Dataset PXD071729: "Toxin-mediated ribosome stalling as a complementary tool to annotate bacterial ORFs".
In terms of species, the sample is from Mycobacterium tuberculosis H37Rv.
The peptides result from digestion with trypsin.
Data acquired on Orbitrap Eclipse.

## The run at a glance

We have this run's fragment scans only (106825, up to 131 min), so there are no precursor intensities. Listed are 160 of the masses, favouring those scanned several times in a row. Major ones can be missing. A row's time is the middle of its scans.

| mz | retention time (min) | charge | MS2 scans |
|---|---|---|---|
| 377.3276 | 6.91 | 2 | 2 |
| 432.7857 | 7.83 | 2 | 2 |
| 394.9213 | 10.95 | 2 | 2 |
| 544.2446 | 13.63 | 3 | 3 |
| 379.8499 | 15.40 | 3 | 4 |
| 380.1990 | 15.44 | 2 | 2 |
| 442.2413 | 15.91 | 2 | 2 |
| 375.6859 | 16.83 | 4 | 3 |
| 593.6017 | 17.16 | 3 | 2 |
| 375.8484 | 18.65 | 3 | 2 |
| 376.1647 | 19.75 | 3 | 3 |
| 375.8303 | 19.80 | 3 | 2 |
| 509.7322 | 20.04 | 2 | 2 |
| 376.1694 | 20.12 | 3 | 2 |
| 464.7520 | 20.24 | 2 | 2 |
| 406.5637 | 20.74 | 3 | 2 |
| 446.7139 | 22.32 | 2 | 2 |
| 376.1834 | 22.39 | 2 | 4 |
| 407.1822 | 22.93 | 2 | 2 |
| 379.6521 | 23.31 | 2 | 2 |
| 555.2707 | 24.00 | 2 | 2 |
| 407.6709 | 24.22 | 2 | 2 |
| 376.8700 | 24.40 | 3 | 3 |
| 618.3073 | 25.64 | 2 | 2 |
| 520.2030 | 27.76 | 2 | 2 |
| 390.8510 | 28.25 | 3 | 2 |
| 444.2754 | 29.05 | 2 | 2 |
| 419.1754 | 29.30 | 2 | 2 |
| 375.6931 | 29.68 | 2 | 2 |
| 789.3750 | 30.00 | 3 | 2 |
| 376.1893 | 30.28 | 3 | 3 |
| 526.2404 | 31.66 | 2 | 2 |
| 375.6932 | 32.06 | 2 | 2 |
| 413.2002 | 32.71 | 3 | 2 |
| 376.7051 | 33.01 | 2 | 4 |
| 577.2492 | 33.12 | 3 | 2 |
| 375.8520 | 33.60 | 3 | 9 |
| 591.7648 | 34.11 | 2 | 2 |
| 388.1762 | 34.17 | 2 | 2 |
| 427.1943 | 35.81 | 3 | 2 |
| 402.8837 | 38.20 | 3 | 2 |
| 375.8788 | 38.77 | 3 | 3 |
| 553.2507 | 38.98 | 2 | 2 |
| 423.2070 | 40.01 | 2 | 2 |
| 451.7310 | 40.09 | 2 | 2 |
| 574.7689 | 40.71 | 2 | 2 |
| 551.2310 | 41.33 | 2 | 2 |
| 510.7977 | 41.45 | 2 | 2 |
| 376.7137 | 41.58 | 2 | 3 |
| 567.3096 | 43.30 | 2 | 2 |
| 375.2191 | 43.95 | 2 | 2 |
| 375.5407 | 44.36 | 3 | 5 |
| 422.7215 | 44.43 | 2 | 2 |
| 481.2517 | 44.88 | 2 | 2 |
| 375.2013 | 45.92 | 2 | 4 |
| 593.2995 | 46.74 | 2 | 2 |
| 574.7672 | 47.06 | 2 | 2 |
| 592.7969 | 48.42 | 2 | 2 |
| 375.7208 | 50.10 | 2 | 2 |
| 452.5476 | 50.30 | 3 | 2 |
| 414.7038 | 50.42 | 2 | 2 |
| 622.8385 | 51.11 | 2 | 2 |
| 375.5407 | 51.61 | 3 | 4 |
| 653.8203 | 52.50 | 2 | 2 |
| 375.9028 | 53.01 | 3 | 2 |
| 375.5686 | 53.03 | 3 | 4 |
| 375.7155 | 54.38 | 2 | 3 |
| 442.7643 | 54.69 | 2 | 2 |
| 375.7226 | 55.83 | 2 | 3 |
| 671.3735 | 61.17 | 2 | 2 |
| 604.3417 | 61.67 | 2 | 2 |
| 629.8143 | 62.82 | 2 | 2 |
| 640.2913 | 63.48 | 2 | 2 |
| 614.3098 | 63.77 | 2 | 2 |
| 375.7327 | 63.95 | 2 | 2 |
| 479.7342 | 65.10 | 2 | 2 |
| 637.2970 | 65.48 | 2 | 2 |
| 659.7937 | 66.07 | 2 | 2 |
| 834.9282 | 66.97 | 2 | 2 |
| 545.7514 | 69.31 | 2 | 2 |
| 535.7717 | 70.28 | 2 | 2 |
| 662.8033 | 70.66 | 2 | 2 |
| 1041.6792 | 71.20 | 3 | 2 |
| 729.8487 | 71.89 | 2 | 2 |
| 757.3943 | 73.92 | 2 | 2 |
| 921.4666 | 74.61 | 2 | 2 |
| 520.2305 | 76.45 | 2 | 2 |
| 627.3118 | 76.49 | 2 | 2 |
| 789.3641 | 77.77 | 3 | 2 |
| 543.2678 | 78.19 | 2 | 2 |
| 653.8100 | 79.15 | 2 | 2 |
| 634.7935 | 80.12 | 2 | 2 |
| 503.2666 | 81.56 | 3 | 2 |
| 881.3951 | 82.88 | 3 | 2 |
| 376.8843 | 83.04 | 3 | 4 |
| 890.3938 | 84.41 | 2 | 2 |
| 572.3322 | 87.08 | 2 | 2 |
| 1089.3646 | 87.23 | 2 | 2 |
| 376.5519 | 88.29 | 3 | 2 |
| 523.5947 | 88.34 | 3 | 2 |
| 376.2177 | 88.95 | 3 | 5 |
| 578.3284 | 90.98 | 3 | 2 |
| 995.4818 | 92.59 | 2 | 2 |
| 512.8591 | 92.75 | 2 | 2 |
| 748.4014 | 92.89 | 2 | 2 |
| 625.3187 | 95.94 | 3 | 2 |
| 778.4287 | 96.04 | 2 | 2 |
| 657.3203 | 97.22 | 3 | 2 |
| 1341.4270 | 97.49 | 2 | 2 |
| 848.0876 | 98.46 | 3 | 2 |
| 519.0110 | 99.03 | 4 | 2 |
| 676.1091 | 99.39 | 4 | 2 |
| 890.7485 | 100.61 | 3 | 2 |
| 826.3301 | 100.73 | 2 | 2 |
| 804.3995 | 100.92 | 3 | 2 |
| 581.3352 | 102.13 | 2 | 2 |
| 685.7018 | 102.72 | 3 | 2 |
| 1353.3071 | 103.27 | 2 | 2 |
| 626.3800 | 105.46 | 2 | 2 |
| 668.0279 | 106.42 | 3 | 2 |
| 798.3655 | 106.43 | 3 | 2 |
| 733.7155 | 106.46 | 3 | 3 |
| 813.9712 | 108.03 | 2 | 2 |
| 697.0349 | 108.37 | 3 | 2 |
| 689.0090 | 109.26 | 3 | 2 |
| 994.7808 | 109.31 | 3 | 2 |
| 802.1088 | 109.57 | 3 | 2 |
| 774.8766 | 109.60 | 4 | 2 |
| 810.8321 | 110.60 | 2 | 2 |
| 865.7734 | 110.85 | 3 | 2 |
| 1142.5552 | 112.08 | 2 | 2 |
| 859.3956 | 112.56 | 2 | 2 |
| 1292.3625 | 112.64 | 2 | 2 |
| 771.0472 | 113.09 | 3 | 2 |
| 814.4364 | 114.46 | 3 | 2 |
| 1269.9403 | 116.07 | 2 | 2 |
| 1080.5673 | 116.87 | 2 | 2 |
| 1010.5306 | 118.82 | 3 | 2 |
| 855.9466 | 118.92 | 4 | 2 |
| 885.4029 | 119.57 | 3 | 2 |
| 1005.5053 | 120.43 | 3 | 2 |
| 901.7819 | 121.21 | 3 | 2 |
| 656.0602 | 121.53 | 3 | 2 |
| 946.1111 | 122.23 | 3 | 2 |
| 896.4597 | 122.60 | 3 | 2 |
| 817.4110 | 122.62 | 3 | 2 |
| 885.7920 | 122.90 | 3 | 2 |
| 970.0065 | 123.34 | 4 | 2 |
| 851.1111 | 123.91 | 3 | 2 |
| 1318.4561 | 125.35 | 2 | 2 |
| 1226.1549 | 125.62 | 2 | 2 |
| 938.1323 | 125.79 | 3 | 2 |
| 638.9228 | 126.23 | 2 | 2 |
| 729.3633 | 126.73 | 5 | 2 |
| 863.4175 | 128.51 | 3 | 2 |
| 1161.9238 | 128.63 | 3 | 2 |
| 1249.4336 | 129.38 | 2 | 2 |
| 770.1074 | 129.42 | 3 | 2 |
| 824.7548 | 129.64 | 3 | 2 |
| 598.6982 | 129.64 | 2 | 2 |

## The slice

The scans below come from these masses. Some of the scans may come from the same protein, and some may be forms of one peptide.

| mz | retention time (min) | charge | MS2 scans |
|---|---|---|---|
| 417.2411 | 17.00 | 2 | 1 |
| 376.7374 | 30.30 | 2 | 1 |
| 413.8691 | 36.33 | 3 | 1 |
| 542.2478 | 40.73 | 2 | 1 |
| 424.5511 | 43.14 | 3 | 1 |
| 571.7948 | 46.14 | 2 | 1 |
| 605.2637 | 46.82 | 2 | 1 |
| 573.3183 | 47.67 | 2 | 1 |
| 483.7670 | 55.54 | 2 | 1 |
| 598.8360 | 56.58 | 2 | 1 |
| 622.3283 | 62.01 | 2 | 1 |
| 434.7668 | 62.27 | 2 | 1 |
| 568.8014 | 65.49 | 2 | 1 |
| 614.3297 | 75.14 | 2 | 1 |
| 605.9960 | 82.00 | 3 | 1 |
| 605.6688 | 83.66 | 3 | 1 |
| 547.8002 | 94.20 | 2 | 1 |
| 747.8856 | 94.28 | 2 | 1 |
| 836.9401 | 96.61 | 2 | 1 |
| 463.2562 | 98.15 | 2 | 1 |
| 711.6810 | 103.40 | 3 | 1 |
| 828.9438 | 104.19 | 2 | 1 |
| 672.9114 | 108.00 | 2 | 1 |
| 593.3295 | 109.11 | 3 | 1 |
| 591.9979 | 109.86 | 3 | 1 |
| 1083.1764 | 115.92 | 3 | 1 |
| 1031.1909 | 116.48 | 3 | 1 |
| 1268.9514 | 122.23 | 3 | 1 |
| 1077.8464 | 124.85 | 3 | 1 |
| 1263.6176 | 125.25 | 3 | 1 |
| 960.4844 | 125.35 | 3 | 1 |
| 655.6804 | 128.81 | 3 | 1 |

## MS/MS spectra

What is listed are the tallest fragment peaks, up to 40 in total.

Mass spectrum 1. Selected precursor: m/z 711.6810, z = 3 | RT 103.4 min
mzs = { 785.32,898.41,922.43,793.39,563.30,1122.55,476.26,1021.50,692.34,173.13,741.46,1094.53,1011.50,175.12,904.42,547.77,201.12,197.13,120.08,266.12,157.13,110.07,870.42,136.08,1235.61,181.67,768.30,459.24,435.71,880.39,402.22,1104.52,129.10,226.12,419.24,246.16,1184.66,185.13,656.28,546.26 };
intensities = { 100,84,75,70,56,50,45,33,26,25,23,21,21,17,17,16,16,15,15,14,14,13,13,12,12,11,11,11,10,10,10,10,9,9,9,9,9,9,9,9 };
Identified fragments:
y1 +R: 175.12
y3 +PF: 419.24
y4 +G: 476.26
y5 +S: 563.30
y6 +E: 692.34
y7 +T: 793.39
y8 +E: 922.43
y9 +V: 1021.50
y10 +T: 1122.55
b3 +AGH: 266.12
b6 +FEN: 656.28
b7 +E: 785.32
b8 +I: 898.41
b9 +I: 1011.50
y3-NH3: 402.22
y4-NH3: 459.24
y5-NH3: 546.26
y8-H2O: 904.42
y10-H2O: 1104.52
b7-NH3: 768.30
b10-H2O: 1094.53
b10-H2O++: 547.77
a8: 870.42
int. TV-CO: 173.13
int. TV: 201.12
imm. H: 110.07
imm. F: 120.08
Leading candidate: AGHFENEIITVETESGPFR
Certainty: 99%

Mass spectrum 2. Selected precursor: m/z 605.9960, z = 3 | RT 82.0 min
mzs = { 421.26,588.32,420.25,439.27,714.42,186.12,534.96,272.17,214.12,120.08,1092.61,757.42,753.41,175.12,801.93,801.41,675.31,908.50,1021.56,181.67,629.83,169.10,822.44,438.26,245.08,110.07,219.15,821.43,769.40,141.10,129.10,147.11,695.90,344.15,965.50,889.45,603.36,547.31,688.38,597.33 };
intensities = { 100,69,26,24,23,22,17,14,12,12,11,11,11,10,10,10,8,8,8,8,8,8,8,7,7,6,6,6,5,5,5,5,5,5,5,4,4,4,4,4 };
Identified fragments:
y1 +K: 147.11
y8: 714.42
y12: 1092.61
y13++ +I: 603.36
y16++ +GGA: 695.90
y17++ +N(+0.98): 753.41
y18++ +P: 801.93
y18+++: 534.96
b2 +VN: 214.12
b10: 908.50
b11 +G: 965.50
y1-H2O: 129.10
a2: 186.12
imm. H: 110.07
Leading candidate: VNPN(+0.98)GGAIALGHPLGATGAK
Certainty: 98%

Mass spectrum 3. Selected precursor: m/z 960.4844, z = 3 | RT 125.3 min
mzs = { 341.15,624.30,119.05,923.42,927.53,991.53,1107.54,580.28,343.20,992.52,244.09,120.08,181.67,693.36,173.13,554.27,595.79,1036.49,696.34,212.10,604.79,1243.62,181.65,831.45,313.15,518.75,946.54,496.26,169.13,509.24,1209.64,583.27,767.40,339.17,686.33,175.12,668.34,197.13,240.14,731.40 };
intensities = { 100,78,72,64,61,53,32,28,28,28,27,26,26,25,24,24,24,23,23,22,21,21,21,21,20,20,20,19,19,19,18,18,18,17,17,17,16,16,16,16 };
Identified fragments:
y5: 696.34
y8 +PVV: 991.53
y8++: 496.26
y10 +FA: 1209.64
b4: 343.20
b12: 1243.62
y8-CH4SO: 927.53
imm. F: 120.08
Leading candidate: TGLAIDDIDTVEINEAFAPVVM(+15.99)AW(+31.99)LK
Certainty: 25%
Next best: another sequence or form (75%)

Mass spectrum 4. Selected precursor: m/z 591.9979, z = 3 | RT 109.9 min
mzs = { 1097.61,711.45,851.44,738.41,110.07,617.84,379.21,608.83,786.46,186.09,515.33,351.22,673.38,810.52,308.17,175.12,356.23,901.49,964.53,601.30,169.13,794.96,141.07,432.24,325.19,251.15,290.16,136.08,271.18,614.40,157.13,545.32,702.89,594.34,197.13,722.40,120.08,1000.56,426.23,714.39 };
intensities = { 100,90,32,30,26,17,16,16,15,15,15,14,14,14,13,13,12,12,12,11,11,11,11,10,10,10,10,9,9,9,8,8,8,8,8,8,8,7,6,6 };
Identified fragments:
y1 +R: 175.12
y3 +AW: 432.24
y4 +L: 545.32
y6 +GA: 673.38
y7 +L: 786.46
y8 +D: 901.49
y9 +V: 1000.56
y10 +P: 1097.61
y11++ +H: 617.84
y13++ +GI: 702.89
y14++ +A: 738.41
y15++ +L: 794.96
b3 +GGA: 186.09
y11-H2O++: 608.83
int. PV-CO: 169.13
int. PV: 197.13
int. GIH: 308.17
int. AGIH: 379.21
imm. H: 110.07
Leading candidate: GGALAGIHPVDLGALAWR
Certainty: 99%
Another precursor seems to contribute: IHPFVQEIVPVQLVR (3+, m/z 592.02): b2 251.15, y4 515.33, b5 594.34, y5 614.40, y6 711.45, b6 722.40, y7 810.52, b7 851.44, b8 964.53

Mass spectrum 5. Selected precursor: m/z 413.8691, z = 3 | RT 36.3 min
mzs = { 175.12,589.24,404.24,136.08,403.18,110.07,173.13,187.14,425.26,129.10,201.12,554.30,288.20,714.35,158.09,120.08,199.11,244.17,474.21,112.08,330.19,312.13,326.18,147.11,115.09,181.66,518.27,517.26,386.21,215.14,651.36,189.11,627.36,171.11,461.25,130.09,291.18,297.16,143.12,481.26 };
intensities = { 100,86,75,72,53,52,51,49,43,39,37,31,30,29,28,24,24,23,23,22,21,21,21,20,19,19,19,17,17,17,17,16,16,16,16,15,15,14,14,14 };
Identified fragments:
y1 +R: 175.12
y2 +L: 288.20
y3 +H: 425.26
y4 +E: 554.30
y5 +P: 651.36
y5++: 326.18
b3 +RMD: 403.18
b4 +A: 474.21
b5 +D: 589.24
y1-NH3: 158.09
imm. H: 110.07
Leading candidate: RMDADPEHLR
Certainty: 99%

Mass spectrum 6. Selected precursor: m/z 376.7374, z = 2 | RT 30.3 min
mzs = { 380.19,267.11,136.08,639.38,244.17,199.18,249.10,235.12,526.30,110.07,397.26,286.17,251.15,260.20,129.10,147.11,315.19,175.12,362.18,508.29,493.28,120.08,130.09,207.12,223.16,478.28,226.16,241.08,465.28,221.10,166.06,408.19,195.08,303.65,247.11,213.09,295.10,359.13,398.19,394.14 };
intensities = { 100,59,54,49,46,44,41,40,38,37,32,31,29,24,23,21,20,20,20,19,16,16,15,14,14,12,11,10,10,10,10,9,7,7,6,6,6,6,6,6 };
Identified fragments: no assignments
Leading candidate: no peptide assigned

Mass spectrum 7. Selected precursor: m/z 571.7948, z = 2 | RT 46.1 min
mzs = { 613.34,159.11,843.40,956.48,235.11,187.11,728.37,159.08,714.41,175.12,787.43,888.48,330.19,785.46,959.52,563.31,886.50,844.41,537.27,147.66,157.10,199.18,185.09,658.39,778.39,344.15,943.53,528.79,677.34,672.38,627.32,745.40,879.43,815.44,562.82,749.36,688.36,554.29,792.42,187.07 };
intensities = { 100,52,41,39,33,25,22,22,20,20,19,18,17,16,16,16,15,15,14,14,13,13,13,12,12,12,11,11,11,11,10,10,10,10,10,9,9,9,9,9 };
Identified fragments:
y1 +R: 175.12
y6: 613.34
y7 +D: 728.37
y8 +D: 843.40
y9 +L: 956.48
b2 +SV: 187.11
a2: 159.11
int. LDD: 344.15
Leading candidate: SVLDDPAAAQR
Certainty: 99%

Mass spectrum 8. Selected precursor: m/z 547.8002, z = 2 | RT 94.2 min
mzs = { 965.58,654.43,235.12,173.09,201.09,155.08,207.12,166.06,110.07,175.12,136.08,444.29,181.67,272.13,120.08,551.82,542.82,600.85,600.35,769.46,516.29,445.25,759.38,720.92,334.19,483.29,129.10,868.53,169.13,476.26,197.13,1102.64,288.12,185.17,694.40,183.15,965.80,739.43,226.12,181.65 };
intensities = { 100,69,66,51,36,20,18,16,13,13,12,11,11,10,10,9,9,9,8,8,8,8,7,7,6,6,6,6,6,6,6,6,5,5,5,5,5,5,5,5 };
Identified fragments:
y6: 694.40
b3 +TGE: 288.12
y1-H2O: 129.10
imm. F: 120.08
Leading candidate: TGEIMIFVGK
Certainty: 60%
Next best: another sequence or form (40%)
Another precursor seems to contribute: AEAAVPHPVDPIVLGR (3+, m/z 547.64): y1 175.12, b2 201.09, b3 272.13, y4 444.29, y6 654.43, y7 769.46, y8 868.53, y9 965.58, y10 1102.64

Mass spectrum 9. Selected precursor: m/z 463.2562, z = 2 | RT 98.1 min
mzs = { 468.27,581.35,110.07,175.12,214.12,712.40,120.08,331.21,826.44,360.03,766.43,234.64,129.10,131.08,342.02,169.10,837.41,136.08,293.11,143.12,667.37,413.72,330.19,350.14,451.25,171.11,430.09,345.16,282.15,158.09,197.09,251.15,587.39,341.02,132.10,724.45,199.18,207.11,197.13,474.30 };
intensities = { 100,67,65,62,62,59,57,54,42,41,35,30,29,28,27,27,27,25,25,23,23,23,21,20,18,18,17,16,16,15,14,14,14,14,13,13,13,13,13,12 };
Identified fragments: no assignments
Leading candidate: unidentified

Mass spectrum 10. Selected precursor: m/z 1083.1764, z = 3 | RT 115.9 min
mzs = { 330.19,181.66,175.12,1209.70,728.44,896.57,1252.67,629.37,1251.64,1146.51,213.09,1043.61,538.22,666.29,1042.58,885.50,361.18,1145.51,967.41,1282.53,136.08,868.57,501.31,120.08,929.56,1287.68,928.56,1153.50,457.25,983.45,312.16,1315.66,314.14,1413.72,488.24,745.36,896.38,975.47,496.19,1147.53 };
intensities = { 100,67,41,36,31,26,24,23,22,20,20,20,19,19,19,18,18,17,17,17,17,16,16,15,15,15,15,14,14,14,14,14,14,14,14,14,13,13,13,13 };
Identified fragments:
y1 +R: 175.12
y5: 501.31
y6 +Q: 629.37
y7 +V: 728.44
y9 +SL: 928.56
y10 +N: 1042.58
b5: 538.22
b6 +Q: 666.29
b8 +TE: 896.38
b9 +A: 967.41
y18-NH3++: 975.47
imm. Y: 136.08
y9 M+1: 929.56
Leading candidate: DVADHQTEAADQIASYDDM(+15.99)LNSLVQAALAR
Certainty: 90%
Another precursor seems to contribute: LRPALFVVPTDAPGFSYTPIEM(+15.99)ELVSPER (3+, m/z 1083.23): y4 488.24, b8 896.57, b11 1209.70, y11 1315.66

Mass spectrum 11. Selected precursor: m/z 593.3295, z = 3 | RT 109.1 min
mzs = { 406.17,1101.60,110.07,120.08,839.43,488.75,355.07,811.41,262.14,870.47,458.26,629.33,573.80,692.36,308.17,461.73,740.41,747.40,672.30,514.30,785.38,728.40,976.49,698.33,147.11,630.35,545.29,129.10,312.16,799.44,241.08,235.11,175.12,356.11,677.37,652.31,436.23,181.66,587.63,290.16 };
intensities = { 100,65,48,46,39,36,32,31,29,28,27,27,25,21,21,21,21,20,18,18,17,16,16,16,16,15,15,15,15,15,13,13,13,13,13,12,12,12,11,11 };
Identified fragments:
y1 +R: 175.12
y3 +AW(+3.99): 436.23
y14++: 740.41
b8: 677.37
b12: 1101.60
imm. H: 110.07
Leading candidate: GGALAGIHPVDLGALAW(+3.99)R
Certainty: 40%
Next best: another sequence or form (60%)

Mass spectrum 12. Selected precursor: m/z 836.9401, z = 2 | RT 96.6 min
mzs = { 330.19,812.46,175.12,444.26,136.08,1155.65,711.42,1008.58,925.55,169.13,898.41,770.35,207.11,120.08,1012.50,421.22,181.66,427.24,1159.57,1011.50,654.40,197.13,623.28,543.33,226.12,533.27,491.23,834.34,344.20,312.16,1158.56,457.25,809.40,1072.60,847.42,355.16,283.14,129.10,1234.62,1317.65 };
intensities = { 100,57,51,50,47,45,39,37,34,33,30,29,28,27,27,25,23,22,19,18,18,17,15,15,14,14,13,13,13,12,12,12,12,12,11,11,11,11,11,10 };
Identified fragments:
y1 +R: 175.12
y4 +PAT: 444.26
y6 +PI: 654.40
y7 +G: 711.42
y8 +T: 812.46
y9 +L: 925.55
b4: 355.16
y4-NH3: 427.24
y10-CH4SO: 1008.58
y11-CH4SO: 1155.65
int. DPV: 312.16
int. PVF: 344.20
int. PVFM(+15.99): 491.23
imm. F: 120.08
Leading candidate: AADPVFM(+15.99)LTGPIPATR
Certainty: 99%

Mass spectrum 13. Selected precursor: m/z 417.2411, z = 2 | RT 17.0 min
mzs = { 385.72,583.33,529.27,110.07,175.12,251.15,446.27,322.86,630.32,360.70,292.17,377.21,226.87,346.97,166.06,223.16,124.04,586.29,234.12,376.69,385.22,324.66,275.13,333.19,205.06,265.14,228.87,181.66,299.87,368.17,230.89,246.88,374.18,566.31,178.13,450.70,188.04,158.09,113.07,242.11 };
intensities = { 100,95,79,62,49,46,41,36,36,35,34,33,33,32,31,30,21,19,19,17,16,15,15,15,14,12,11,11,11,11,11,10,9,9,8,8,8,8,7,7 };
Identified fragments:
y1 +R: 175.12
y3 +SA: 333.19
y4 +I: 446.27
y5 +H: 583.33
y5++: 292.17
y6++ +H: 360.70
b2 +IH: 251.15
y1-NH3: 158.09
y5-NH3: 566.31
a2: 223.16
imm. H: 110.07
Leading candidate: IHHISAR
Certainty: 99%

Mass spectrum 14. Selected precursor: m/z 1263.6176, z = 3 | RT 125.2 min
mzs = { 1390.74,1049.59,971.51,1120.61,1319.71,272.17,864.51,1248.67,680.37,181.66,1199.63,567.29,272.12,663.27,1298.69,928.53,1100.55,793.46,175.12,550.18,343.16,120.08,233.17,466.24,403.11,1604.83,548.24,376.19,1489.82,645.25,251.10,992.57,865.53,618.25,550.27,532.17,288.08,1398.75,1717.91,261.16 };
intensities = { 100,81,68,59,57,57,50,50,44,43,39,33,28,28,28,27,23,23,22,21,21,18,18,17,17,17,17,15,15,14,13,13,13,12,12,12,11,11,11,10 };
Identified fragments:
y1 +R: 175.12
y10: 971.51
y11 +E: 1100.55
y12 +V: 1199.63
y13 +V: 1298.69
a2: 251.10
imm. F: 120.08
Leading candidate: DYDPAYSAAFEAQLAQHAGELAAVVVEPVVQGAGGMR as its M+1 isotope
Certainty: 55%
Next best: another sequence or form (45%)

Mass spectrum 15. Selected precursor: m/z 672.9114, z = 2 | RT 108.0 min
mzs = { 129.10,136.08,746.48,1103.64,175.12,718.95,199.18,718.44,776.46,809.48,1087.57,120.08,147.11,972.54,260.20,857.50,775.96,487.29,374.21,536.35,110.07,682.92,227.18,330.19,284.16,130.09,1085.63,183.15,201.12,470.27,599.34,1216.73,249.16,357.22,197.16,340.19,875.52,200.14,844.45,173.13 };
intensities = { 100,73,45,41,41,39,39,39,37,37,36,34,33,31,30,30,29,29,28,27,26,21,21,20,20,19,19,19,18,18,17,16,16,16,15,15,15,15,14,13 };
Identified fragments:
y1 +K: 147.11
y2 +L: 260.20
y4 +YL: 536.35
y6 +PI: 746.48
y7 +E: 875.52
y9 +DI: 1103.64
y10 +L: 1216.73
b3 +KLD: 357.22
b5 +IE: 599.34
b7 +PI: 809.48
b8 +Y: 972.54
b9 +L: 1085.63
y1-H2O: 129.10
y1-NH3: 130.09
b3-NH3: 340.19
int. PIY: 374.21
int. PIYL: 487.29
imm. Y: 136.08
Leading candidate: KLDIEPIYLLK
Certainty: 99%

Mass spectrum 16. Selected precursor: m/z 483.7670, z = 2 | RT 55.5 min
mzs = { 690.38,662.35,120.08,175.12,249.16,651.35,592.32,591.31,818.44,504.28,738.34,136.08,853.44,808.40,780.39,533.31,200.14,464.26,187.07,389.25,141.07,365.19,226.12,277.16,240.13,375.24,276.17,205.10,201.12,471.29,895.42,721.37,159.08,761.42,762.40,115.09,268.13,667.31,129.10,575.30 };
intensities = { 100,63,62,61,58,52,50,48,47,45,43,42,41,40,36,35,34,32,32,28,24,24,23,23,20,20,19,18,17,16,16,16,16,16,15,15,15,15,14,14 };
Identified fragments:
y1 +R: 175.12
y3 +IS: 375.24
y5 +TD: 591.31
y6 +V: 690.38
y7 +Y: 853.44
b2 +IY: 277.16
a2: 249.16
imm. Y: 136.08
Leading candidate: IYVTDISR
Certainty: 99%
Another precursor seems to contribute: ADEFDITR (2+, m/z 483.73): b2 187.07, y2 276.17, y3 389.25, y4 504.28, y5 651.35, y6 780.39, y7 895.42

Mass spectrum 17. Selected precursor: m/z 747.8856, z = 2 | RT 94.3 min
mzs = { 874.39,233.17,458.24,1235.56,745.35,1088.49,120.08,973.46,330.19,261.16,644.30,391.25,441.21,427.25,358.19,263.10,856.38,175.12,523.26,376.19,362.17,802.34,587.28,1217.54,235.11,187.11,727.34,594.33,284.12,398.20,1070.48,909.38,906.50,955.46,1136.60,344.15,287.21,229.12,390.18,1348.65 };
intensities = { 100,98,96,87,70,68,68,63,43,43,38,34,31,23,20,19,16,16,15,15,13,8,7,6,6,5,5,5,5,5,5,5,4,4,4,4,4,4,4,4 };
Identified fragments:
y1 +R: 175.12
y8: 906.50
y10 +TE: 1136.60
Leading candidate: GAVMTEAYVIDAVR
Certainty: 60%
Next best: another sequence or form (40%)
Another precursor seems to contribute: FLFDVETGEPGER (2+, m/z 748.36): b2 261.16, y4 458.24, b4 523.26, y5 587.28, y6 644.30, y7 745.35, y8 874.39, y9 973.46, y10 1088.49, y11 1235.56, y12 1348.65

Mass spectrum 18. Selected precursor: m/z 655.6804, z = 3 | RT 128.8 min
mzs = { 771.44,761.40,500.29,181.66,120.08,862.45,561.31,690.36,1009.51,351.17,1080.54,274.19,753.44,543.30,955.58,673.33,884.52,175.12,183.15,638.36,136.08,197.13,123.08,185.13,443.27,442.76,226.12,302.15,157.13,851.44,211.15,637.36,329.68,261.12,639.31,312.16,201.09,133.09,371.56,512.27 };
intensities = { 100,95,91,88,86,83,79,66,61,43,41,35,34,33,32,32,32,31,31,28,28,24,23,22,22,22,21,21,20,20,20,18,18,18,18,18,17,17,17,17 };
Identified fragments: no assignments
Leading candidate: not identified

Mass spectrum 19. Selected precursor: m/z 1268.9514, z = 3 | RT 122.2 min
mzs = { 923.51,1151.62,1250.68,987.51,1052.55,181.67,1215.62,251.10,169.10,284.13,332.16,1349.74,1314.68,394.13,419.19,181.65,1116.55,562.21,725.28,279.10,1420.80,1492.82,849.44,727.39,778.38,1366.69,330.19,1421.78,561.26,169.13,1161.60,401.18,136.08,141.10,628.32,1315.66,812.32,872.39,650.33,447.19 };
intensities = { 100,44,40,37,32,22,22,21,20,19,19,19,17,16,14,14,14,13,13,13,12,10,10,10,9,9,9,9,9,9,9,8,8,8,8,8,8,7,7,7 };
Identified fragments:
y10: 987.51
y11 +E: 1116.55
y12 +V: 1215.62
y13 +V: 1314.68
b2 +DY: 279.10
b3 +D: 394.13
b5 +PA: 562.21
b6 +Y: 725.28
b7 +S: 812.32
y7-CH4SO: 628.32
y8-CH4SO: 727.39
y10-CH4SO: 923.51
y11-CH4SO: 1052.55
y12-CH4SO: 1151.62
y15-CH4SO: 1420.80
a2: 251.10
int. DPA: 284.13
int. PAY: 332.16
int. PAYS: 419.19
int. YDPA: 447.19
imm. Y: 136.08
Leading candidate: DYDPAYSAAFEAQLAQHAGELAAVVVEPVVQGAGGM(+15.99)R as its M+1 isotope
Certainty: 90%

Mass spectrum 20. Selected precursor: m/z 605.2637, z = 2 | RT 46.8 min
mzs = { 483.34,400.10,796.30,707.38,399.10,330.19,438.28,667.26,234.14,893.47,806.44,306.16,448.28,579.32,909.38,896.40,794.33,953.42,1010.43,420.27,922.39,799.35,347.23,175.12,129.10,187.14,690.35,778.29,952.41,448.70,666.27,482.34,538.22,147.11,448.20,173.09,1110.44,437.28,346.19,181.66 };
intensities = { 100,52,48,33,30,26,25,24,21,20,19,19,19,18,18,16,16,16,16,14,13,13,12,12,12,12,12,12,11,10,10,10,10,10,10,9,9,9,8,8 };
Identified fragments:
y1 +R: 175.12
y2 +M: 306.16
y5 +NMD: 666.27
y6 +Q: 794.33
y7 +Q: 922.39
y9 +GM: 1110.44
a2: 129.10
Leading candidate: VGMQQNMDMR
Certainty: 90%
Another precursor seems to contribute: GSGNSVQMTLSK (2+, m/z 604.80): y1 147.11, y2 234.14, y3 347.23, y4 448.28, y5 579.32, y6 707.38, y7 806.44, y8 893.47

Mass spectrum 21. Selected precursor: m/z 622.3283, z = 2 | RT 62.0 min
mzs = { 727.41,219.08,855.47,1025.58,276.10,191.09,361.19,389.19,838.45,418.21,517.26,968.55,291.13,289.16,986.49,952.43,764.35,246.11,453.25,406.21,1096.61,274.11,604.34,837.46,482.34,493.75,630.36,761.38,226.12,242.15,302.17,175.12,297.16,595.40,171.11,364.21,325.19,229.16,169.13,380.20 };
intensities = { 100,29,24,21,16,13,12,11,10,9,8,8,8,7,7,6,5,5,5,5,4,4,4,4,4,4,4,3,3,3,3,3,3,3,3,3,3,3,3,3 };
Identified fragments:
y1 +R: 175.12
y3 +GG: 289.16
y4 +E: 418.21
y6 +LV: 630.36
y7 +P: 727.41
y7++: 364.21
y8 +Q: 855.47
y9 +L: 968.55
y10 +G: 1025.58
y11 +A: 1096.61
b2 +M(+15.99)A: 219.08
b3 +G: 276.10
b4 +L: 389.19
y8-H2O: 837.46
y8-NH3: 838.45
b4-CH4SO: 325.19
b5-CH4SO: 453.25
a2: 191.09
a4: 361.19
int. GL: 171.11
int. QP: 226.12
int. LQ: 242.15
Leading candidate: M(+15.99)AGLQPLVEGGR
Certainty: 99%

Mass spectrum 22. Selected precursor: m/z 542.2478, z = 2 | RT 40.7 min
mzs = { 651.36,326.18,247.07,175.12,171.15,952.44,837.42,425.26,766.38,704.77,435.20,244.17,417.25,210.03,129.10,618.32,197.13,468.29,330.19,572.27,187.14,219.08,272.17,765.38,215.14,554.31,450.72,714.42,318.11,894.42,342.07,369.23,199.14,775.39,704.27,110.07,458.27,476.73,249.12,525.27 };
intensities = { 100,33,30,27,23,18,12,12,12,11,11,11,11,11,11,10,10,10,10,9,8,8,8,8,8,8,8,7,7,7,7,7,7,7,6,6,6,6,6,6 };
Compared with scan 5, the neutral mass is about 156.10 Da lighter. Recurring here: that scan's y1, y3, y4, y5 and y5++. Moved by the same mass: that scan's b3 to 247.07 (b2 here), b4 to 318.11 (b3 here).
Identified fragments:
y1 +R: 175.12
y3 +HL: 425.26
y4 +E: 554.31
y5 +P: 651.36
y5++: 326.18
y6 +D: 766.38
y7 +A: 837.42
y8 +D: 952.44
y8++: 476.73
b2 +MD: 247.07
b3 +A: 318.11
a2: 219.08
imm. H: 110.07
Leading candidate: MDADPEHLR
Certainty: 99%

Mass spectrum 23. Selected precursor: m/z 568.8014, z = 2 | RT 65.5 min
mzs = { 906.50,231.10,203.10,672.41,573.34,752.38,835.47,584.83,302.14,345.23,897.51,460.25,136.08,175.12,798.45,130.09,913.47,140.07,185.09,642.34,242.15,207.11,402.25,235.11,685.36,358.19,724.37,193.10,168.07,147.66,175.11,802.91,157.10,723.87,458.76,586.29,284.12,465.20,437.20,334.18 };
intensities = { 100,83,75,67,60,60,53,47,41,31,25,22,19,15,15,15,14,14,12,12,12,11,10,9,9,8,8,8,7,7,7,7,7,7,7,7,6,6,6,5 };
Identified fragments:
y1 +R: 175.12
y3 +AV: 345.23
y4 +D: 460.25
y5 +I: 573.34
y6 +V: 672.41
y7 +Y: 835.47
y8 +A: 906.50
b2 +TE: 231.10
b3 +A: 302.14
b4 +Y: 465.20
b3-H2O: 284.12
a2: 203.10
a4: 437.20
int. AY-CO: 207.11
int. AY: 235.11
int. AYV: 334.18
imm. Y: 136.08
Leading candidate: TEAYVIDAVR
Certainty: 99%

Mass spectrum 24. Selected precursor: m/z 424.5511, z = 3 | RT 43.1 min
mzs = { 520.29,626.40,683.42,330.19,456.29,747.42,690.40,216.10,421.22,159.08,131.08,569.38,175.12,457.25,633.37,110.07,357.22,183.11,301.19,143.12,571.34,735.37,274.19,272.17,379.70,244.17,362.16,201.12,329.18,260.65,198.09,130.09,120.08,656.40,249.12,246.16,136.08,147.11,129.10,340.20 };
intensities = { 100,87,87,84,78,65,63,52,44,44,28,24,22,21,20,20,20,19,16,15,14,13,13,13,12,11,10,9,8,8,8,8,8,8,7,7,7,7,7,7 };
Identified fragments:
y1 +K: 147.11
y7++: 379.70
y1-H2O: 129.10
y1-NH3: 130.09
a2: 201.12
imm. H: 110.07
imm. F: 120.08
Leading candidate: EVGEVHAQAFGK
Certainty: 60%
Next best: another sequence or form (40%)
Another precursor seems to contribute: TGGLVM(+15.99)VR (2+, m/z 424.74): b2 159.08, y1 175.12, b3 216.10, y2 274.19, b4 329.18, y3 421.22, y4 520.29, y5 633.37, y6 690.40, y7 747.42

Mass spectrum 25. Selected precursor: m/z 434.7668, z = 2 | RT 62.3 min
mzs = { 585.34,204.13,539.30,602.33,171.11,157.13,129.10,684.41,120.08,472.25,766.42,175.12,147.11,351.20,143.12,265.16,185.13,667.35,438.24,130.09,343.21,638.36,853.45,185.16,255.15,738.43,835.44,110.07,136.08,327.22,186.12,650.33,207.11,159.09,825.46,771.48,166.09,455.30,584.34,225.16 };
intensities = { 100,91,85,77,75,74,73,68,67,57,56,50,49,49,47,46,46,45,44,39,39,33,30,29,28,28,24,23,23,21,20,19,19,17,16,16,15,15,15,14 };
Identified fragments:
y1 +R: 175.12
y3 +AP: 343.21
y4 +E: 472.25
y5 +L: 585.34
y6 +V: 684.41
b2 +AL: 185.13
y2-NH3: 255.15
a2: 157.13
Leading candidate: ALVLEAPR
Certainty: 99%
Another precursor seems to contribute: VGLRPDQVSFGK (3+, m/z 434.91): y1 147.11, y2 204.13, y3 351.20, y4 438.24, b6 638.36, b7 766.42

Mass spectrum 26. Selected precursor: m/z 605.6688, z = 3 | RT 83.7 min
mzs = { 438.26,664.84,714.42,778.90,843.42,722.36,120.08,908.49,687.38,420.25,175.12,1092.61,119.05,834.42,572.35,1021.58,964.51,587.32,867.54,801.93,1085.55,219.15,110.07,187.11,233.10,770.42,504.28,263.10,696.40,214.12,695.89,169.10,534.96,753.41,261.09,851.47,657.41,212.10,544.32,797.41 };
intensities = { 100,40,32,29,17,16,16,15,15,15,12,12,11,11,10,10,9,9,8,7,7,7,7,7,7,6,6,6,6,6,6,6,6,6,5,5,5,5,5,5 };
Against scan 2, this peptide measures about 0.98 Da lighter. Shared peaks include that scan's b2, y8, y12 and y16++.
Identified fragments:
y6: 504.28
y8 +PL: 714.42
y9 +H: 851.47
y10 +G: 908.49
y11 +L: 1021.58
y12 +A: 1092.61
y16++: 695.89
b2 +VN: 214.12
y8-H2O: 696.40
y16-NH3++: 687.38
imm. H: 110.07
Leading candidate: VNPNGGAIALGHPLGATGAK
Certainty: 90%

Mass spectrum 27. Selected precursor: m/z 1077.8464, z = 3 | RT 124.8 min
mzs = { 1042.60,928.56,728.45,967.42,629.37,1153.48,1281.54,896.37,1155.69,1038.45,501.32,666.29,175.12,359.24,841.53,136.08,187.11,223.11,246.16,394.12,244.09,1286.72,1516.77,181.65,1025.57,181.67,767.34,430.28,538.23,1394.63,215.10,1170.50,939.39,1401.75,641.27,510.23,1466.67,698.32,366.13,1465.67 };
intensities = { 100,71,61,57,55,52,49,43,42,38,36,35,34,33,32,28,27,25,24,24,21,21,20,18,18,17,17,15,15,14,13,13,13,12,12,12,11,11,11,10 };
Compared with scan 10, this peptide measures about 15.99 Da lighter. Shared peaks include scan 10's b8, b9, y1, y5, y6, y7, y9 and y10.
Identified fragments:
y1 +R: 175.12
y2 +A: 246.16
y3 +L: 359.24
y4 +A: 430.28
y5 +A: 501.32
y6 +Q: 629.37
y7 +V: 728.45
y8 +L: 841.53
y9 +S: 928.56
y10 +N: 1042.60
y11 +L: 1155.69
y12 +M: 1286.72
y13 +D: 1401.75
y14 +D: 1516.77
b2 +DV: 215.10
b5 +ADH: 538.23
b6 +Q: 666.29
b7 +T: 767.34
b8 +E: 896.37
b9 +A: 967.42
b10 +A: 1038.45
b11 +D: 1153.48
b12 +Q: 1281.54
b12++: 641.27
b13 +I: 1394.63
b14 +A: 1465.67
y10-NH3: 1025.57
a2: 187.11
a5: 510.23
int. DQ: 244.09
int. SYD: 366.13
int. YDD: 394.12
imm. Y: 136.08
b14 M+1: 1466.67
Leading candidate: DVADHQTEAADQIASYDDMLNSLVQAALAR
Certainty: 99%

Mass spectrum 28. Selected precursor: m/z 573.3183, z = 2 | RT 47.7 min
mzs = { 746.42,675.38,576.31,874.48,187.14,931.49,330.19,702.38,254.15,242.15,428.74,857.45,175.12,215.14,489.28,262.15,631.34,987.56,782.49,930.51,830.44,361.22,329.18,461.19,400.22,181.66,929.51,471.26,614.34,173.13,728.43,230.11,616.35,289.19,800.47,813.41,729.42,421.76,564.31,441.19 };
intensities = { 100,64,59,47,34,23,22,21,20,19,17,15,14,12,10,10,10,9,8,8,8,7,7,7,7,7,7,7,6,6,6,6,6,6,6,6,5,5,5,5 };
Identified fragments:
y1 +R: 175.12
y2 +S: 262.15
y3 +V: 361.22
y4 +Q: 489.28
y5 +S: 576.31
y6 +V: 675.38
y7 +A: 746.42
y8 +Q: 874.48
y9 +L: 987.56
b4: 400.22
b5 +A: 471.26
y6-H2O++: 329.18
y8-NH3: 857.45
y8-H2O++: 428.74
b3-H2O: 254.15
int. LQ: 242.15
Leading candidate: ASLQAVSQVSR
Certainty: 99%
Another precursor seems to contribute: TLTQAALNADK (2+, m/z 573.31): b2 215.14, y6 631.34, y7 702.38, y8 830.44, y9 931.49

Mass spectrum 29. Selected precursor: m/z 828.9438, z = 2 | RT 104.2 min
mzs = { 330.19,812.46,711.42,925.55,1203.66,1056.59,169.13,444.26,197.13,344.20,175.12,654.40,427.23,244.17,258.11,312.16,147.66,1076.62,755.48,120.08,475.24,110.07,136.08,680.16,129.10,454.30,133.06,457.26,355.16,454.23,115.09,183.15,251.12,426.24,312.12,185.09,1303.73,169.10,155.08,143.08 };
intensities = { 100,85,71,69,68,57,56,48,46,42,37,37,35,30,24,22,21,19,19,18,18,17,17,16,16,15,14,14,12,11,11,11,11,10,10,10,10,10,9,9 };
Against scan 12, this peptide measures about 15.99 Da lighter. Recurring here: scan 12's b4, y1, y4, y6, y7, y8 and y9.
Identified fragments:
y1 +R: 175.12
y4 +PAT: 444.26
y6 +PI: 654.40
y7 +G: 711.42
y8 +T: 812.46
y9 +L: 925.55
y10 +M: 1056.59
y11 +F: 1203.66
b2 +AA: 143.08
b3 +D: 258.11
b4 +P: 355.16
b5 +V: 454.23
y4-NH3: 427.23
a2: 115.09
a5: 426.24
int. GP: 155.08
int. PA: 169.10
int. PV-CO: 169.13
int. PV: 197.13
int. DPV: 312.16
int. PVF: 344.20
int. PVFM: 475.24
imm. F: 120.08
Leading candidate: AADPVFMLTGPIPATR
Certainty: 99%

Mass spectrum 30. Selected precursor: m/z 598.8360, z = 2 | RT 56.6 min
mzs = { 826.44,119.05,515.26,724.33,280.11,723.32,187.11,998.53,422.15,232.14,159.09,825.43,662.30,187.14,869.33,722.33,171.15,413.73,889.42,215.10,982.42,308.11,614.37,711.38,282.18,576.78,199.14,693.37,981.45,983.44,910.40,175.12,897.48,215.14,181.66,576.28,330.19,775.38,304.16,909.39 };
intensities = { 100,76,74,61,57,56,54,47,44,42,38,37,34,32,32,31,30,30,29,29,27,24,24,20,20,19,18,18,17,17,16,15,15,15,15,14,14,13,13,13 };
Identified fragments:
y1 +R: 175.12
y6: 614.37
y8 +PD: 826.44
y8++: 413.73
y9 +A: 897.48
y10 +T: 998.53
b2 +VV: 199.14
y7-H2O: 711.38
b3-H2O: 282.18
a2: 171.15
Leading candidate: VVTAPDGTALPR
Certainty: 90%
Another precursor seems to contribute: C(+57.02)FNIM(+15.99)PADGR (2+, m/z 598.76): y2 232.14, b2 308.11, b3 422.15, y5 515.26, y6 662.30, y7 775.38, y8 889.42

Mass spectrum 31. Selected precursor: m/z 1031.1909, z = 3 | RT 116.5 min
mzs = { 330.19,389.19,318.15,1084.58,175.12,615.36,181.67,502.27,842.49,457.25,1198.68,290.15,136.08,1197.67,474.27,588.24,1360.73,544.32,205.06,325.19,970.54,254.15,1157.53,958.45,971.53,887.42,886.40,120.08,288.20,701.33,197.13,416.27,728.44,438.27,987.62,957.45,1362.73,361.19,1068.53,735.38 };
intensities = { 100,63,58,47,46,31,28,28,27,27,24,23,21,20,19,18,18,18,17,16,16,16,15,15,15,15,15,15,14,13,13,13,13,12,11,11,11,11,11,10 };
Identified fragments: no assignments
Leading candidate: no peptide assigned

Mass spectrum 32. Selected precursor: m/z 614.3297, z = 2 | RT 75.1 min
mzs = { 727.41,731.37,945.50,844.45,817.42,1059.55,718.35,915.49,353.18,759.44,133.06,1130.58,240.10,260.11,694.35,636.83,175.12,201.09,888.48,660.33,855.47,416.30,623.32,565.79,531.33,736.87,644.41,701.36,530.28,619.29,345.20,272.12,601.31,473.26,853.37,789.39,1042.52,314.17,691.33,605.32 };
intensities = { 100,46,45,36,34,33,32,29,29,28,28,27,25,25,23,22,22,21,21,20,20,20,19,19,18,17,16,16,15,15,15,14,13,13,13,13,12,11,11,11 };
Relative to scan 21, this peptide measures about 16.00 Da lighter. Shared peaks include that scan's y1, y7 and y8. Shifted by that mass: scan 21's b3 to 260.11.
Identified fragments:
y1 +R: 175.12
y7: 727.41
y8 +Q: 855.47
b3 +MAG: 260.11
b7-NH3: 694.35
parent-H2O++: 605.32
Leading candidate: MAGLQPLVEGGR
Certainty: 90%
Another precursor seems to contribute: QQLAEAAANGEDIDKLR (3+, m/z 614.65): y3 416.30, y4 531.33, y5 644.41, y6 759.44, y7 888.48, y8 945.50, y9 1059.55, y10 1130.58

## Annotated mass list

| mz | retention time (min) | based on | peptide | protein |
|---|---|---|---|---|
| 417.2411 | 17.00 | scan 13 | IHHISAR | fadA6 |
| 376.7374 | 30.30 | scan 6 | unknown | - |
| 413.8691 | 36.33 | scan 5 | RMDADPEHLR | corA |
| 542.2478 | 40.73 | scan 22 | MDADPEHLR | corA |
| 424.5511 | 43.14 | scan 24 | EVGEVHAQAFGK (uncertain) | Conserved protein (I6YA21), if the peptide is right |
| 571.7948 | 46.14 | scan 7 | SVLDDPAAAQR | Rv3032 |
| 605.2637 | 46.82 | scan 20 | VGMQQNMDMR | corA |
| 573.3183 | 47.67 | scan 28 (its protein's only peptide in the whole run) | ASLQAVSQVSR | fdhD (rests on one peptide) |
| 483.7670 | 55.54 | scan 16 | IYVTDISR | Conserved protein (I6YA21) |
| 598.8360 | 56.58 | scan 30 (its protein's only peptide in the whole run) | VVTAPDGTALPR | cobK (rests on one peptide) |
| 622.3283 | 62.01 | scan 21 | M(+15.99)AGLQPLVEGGR | fadA6 |
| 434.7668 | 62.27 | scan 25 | ALVLEAPR | adh |
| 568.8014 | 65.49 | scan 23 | TEAYVIDAVR | fadA6 |
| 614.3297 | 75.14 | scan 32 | MAGLQPLVEGGR | fadA6 |
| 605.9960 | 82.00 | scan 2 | VNPN(+0.98)GGAIALGHPLGATGAK | fadA6 |
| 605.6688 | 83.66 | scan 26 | VNPNGGAIALGHPLGATGAK | fadA6 |
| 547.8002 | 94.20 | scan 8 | TGEIMIFVGK (uncertain) | corA, if the peptide is right |
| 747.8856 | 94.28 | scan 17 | GAVMTEAYVIDAVR (uncertain) | fadA6, if the peptide is right |
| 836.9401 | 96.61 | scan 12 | AADPVFM(+15.99)LTGPIPATR | fadA6 |
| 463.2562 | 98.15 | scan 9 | unknown | - |
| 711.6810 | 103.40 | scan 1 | AGHFENEIITVETESGPFR | fadA6 |
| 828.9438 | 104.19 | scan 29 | AADPVFMLTGPIPATR | fadA6 |
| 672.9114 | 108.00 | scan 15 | KLDIEPIYLLK | corA |
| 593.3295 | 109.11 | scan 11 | GGALAGIHPVDLGALAW(+3.99)R (only a guess) | fadA6, if the peptide is right |
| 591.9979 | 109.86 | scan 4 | GGALAGIHPVDLGALAWR | fadA6 |
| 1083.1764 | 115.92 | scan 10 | DVADHQTEAADQIASYDDM(+15.99)LNSLVQAALAR | corA |
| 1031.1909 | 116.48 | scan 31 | unknown | - |
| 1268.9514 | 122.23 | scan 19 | DYDPAYSAAFEAQLAQHAGELAAVVVEPVVQGAGGM(+15.99)R as its M+1 isotope | bioA |
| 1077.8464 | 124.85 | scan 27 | DVADHQTEAADQIASYDDMLNSLVQAALAR | corA |
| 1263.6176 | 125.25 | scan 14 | DYDPAYSAAFEAQLAQHAGELAAVVVEPVVQGAGGMR as its M+1 isotope (uncertain) | bioA, if the peptide is right |
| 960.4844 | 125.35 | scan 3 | TGLAIDDIDTVEINEAFAPVVM(+15.99)AW(+31.99)LK (only a guess) | fadA6, if the peptide is right |
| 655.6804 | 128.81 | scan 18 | unknown | - |

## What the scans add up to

- Scans 1, 2, 4, 12, 13, 21, 23, 26, 29 and 32: 7 peptides of Steroid 3-ketoacyl-CoA thiolase FadA6 (fadA6, I6XHJ3). These scans cover residues 23-32, 39-56, 213-231, 244-255, 290-312 and 352-371 of its 407 residues. Scans 3, 11 and 17 may belong here too.
- Scans 5, 10, 15, 20, 22 and 27: 5 peptides of Magnesium transport protein CorA (corA, O50455). These scans cover residues 169-178, 220-230 and 268-307 of its 366 residues. Scan 8 may belong here too.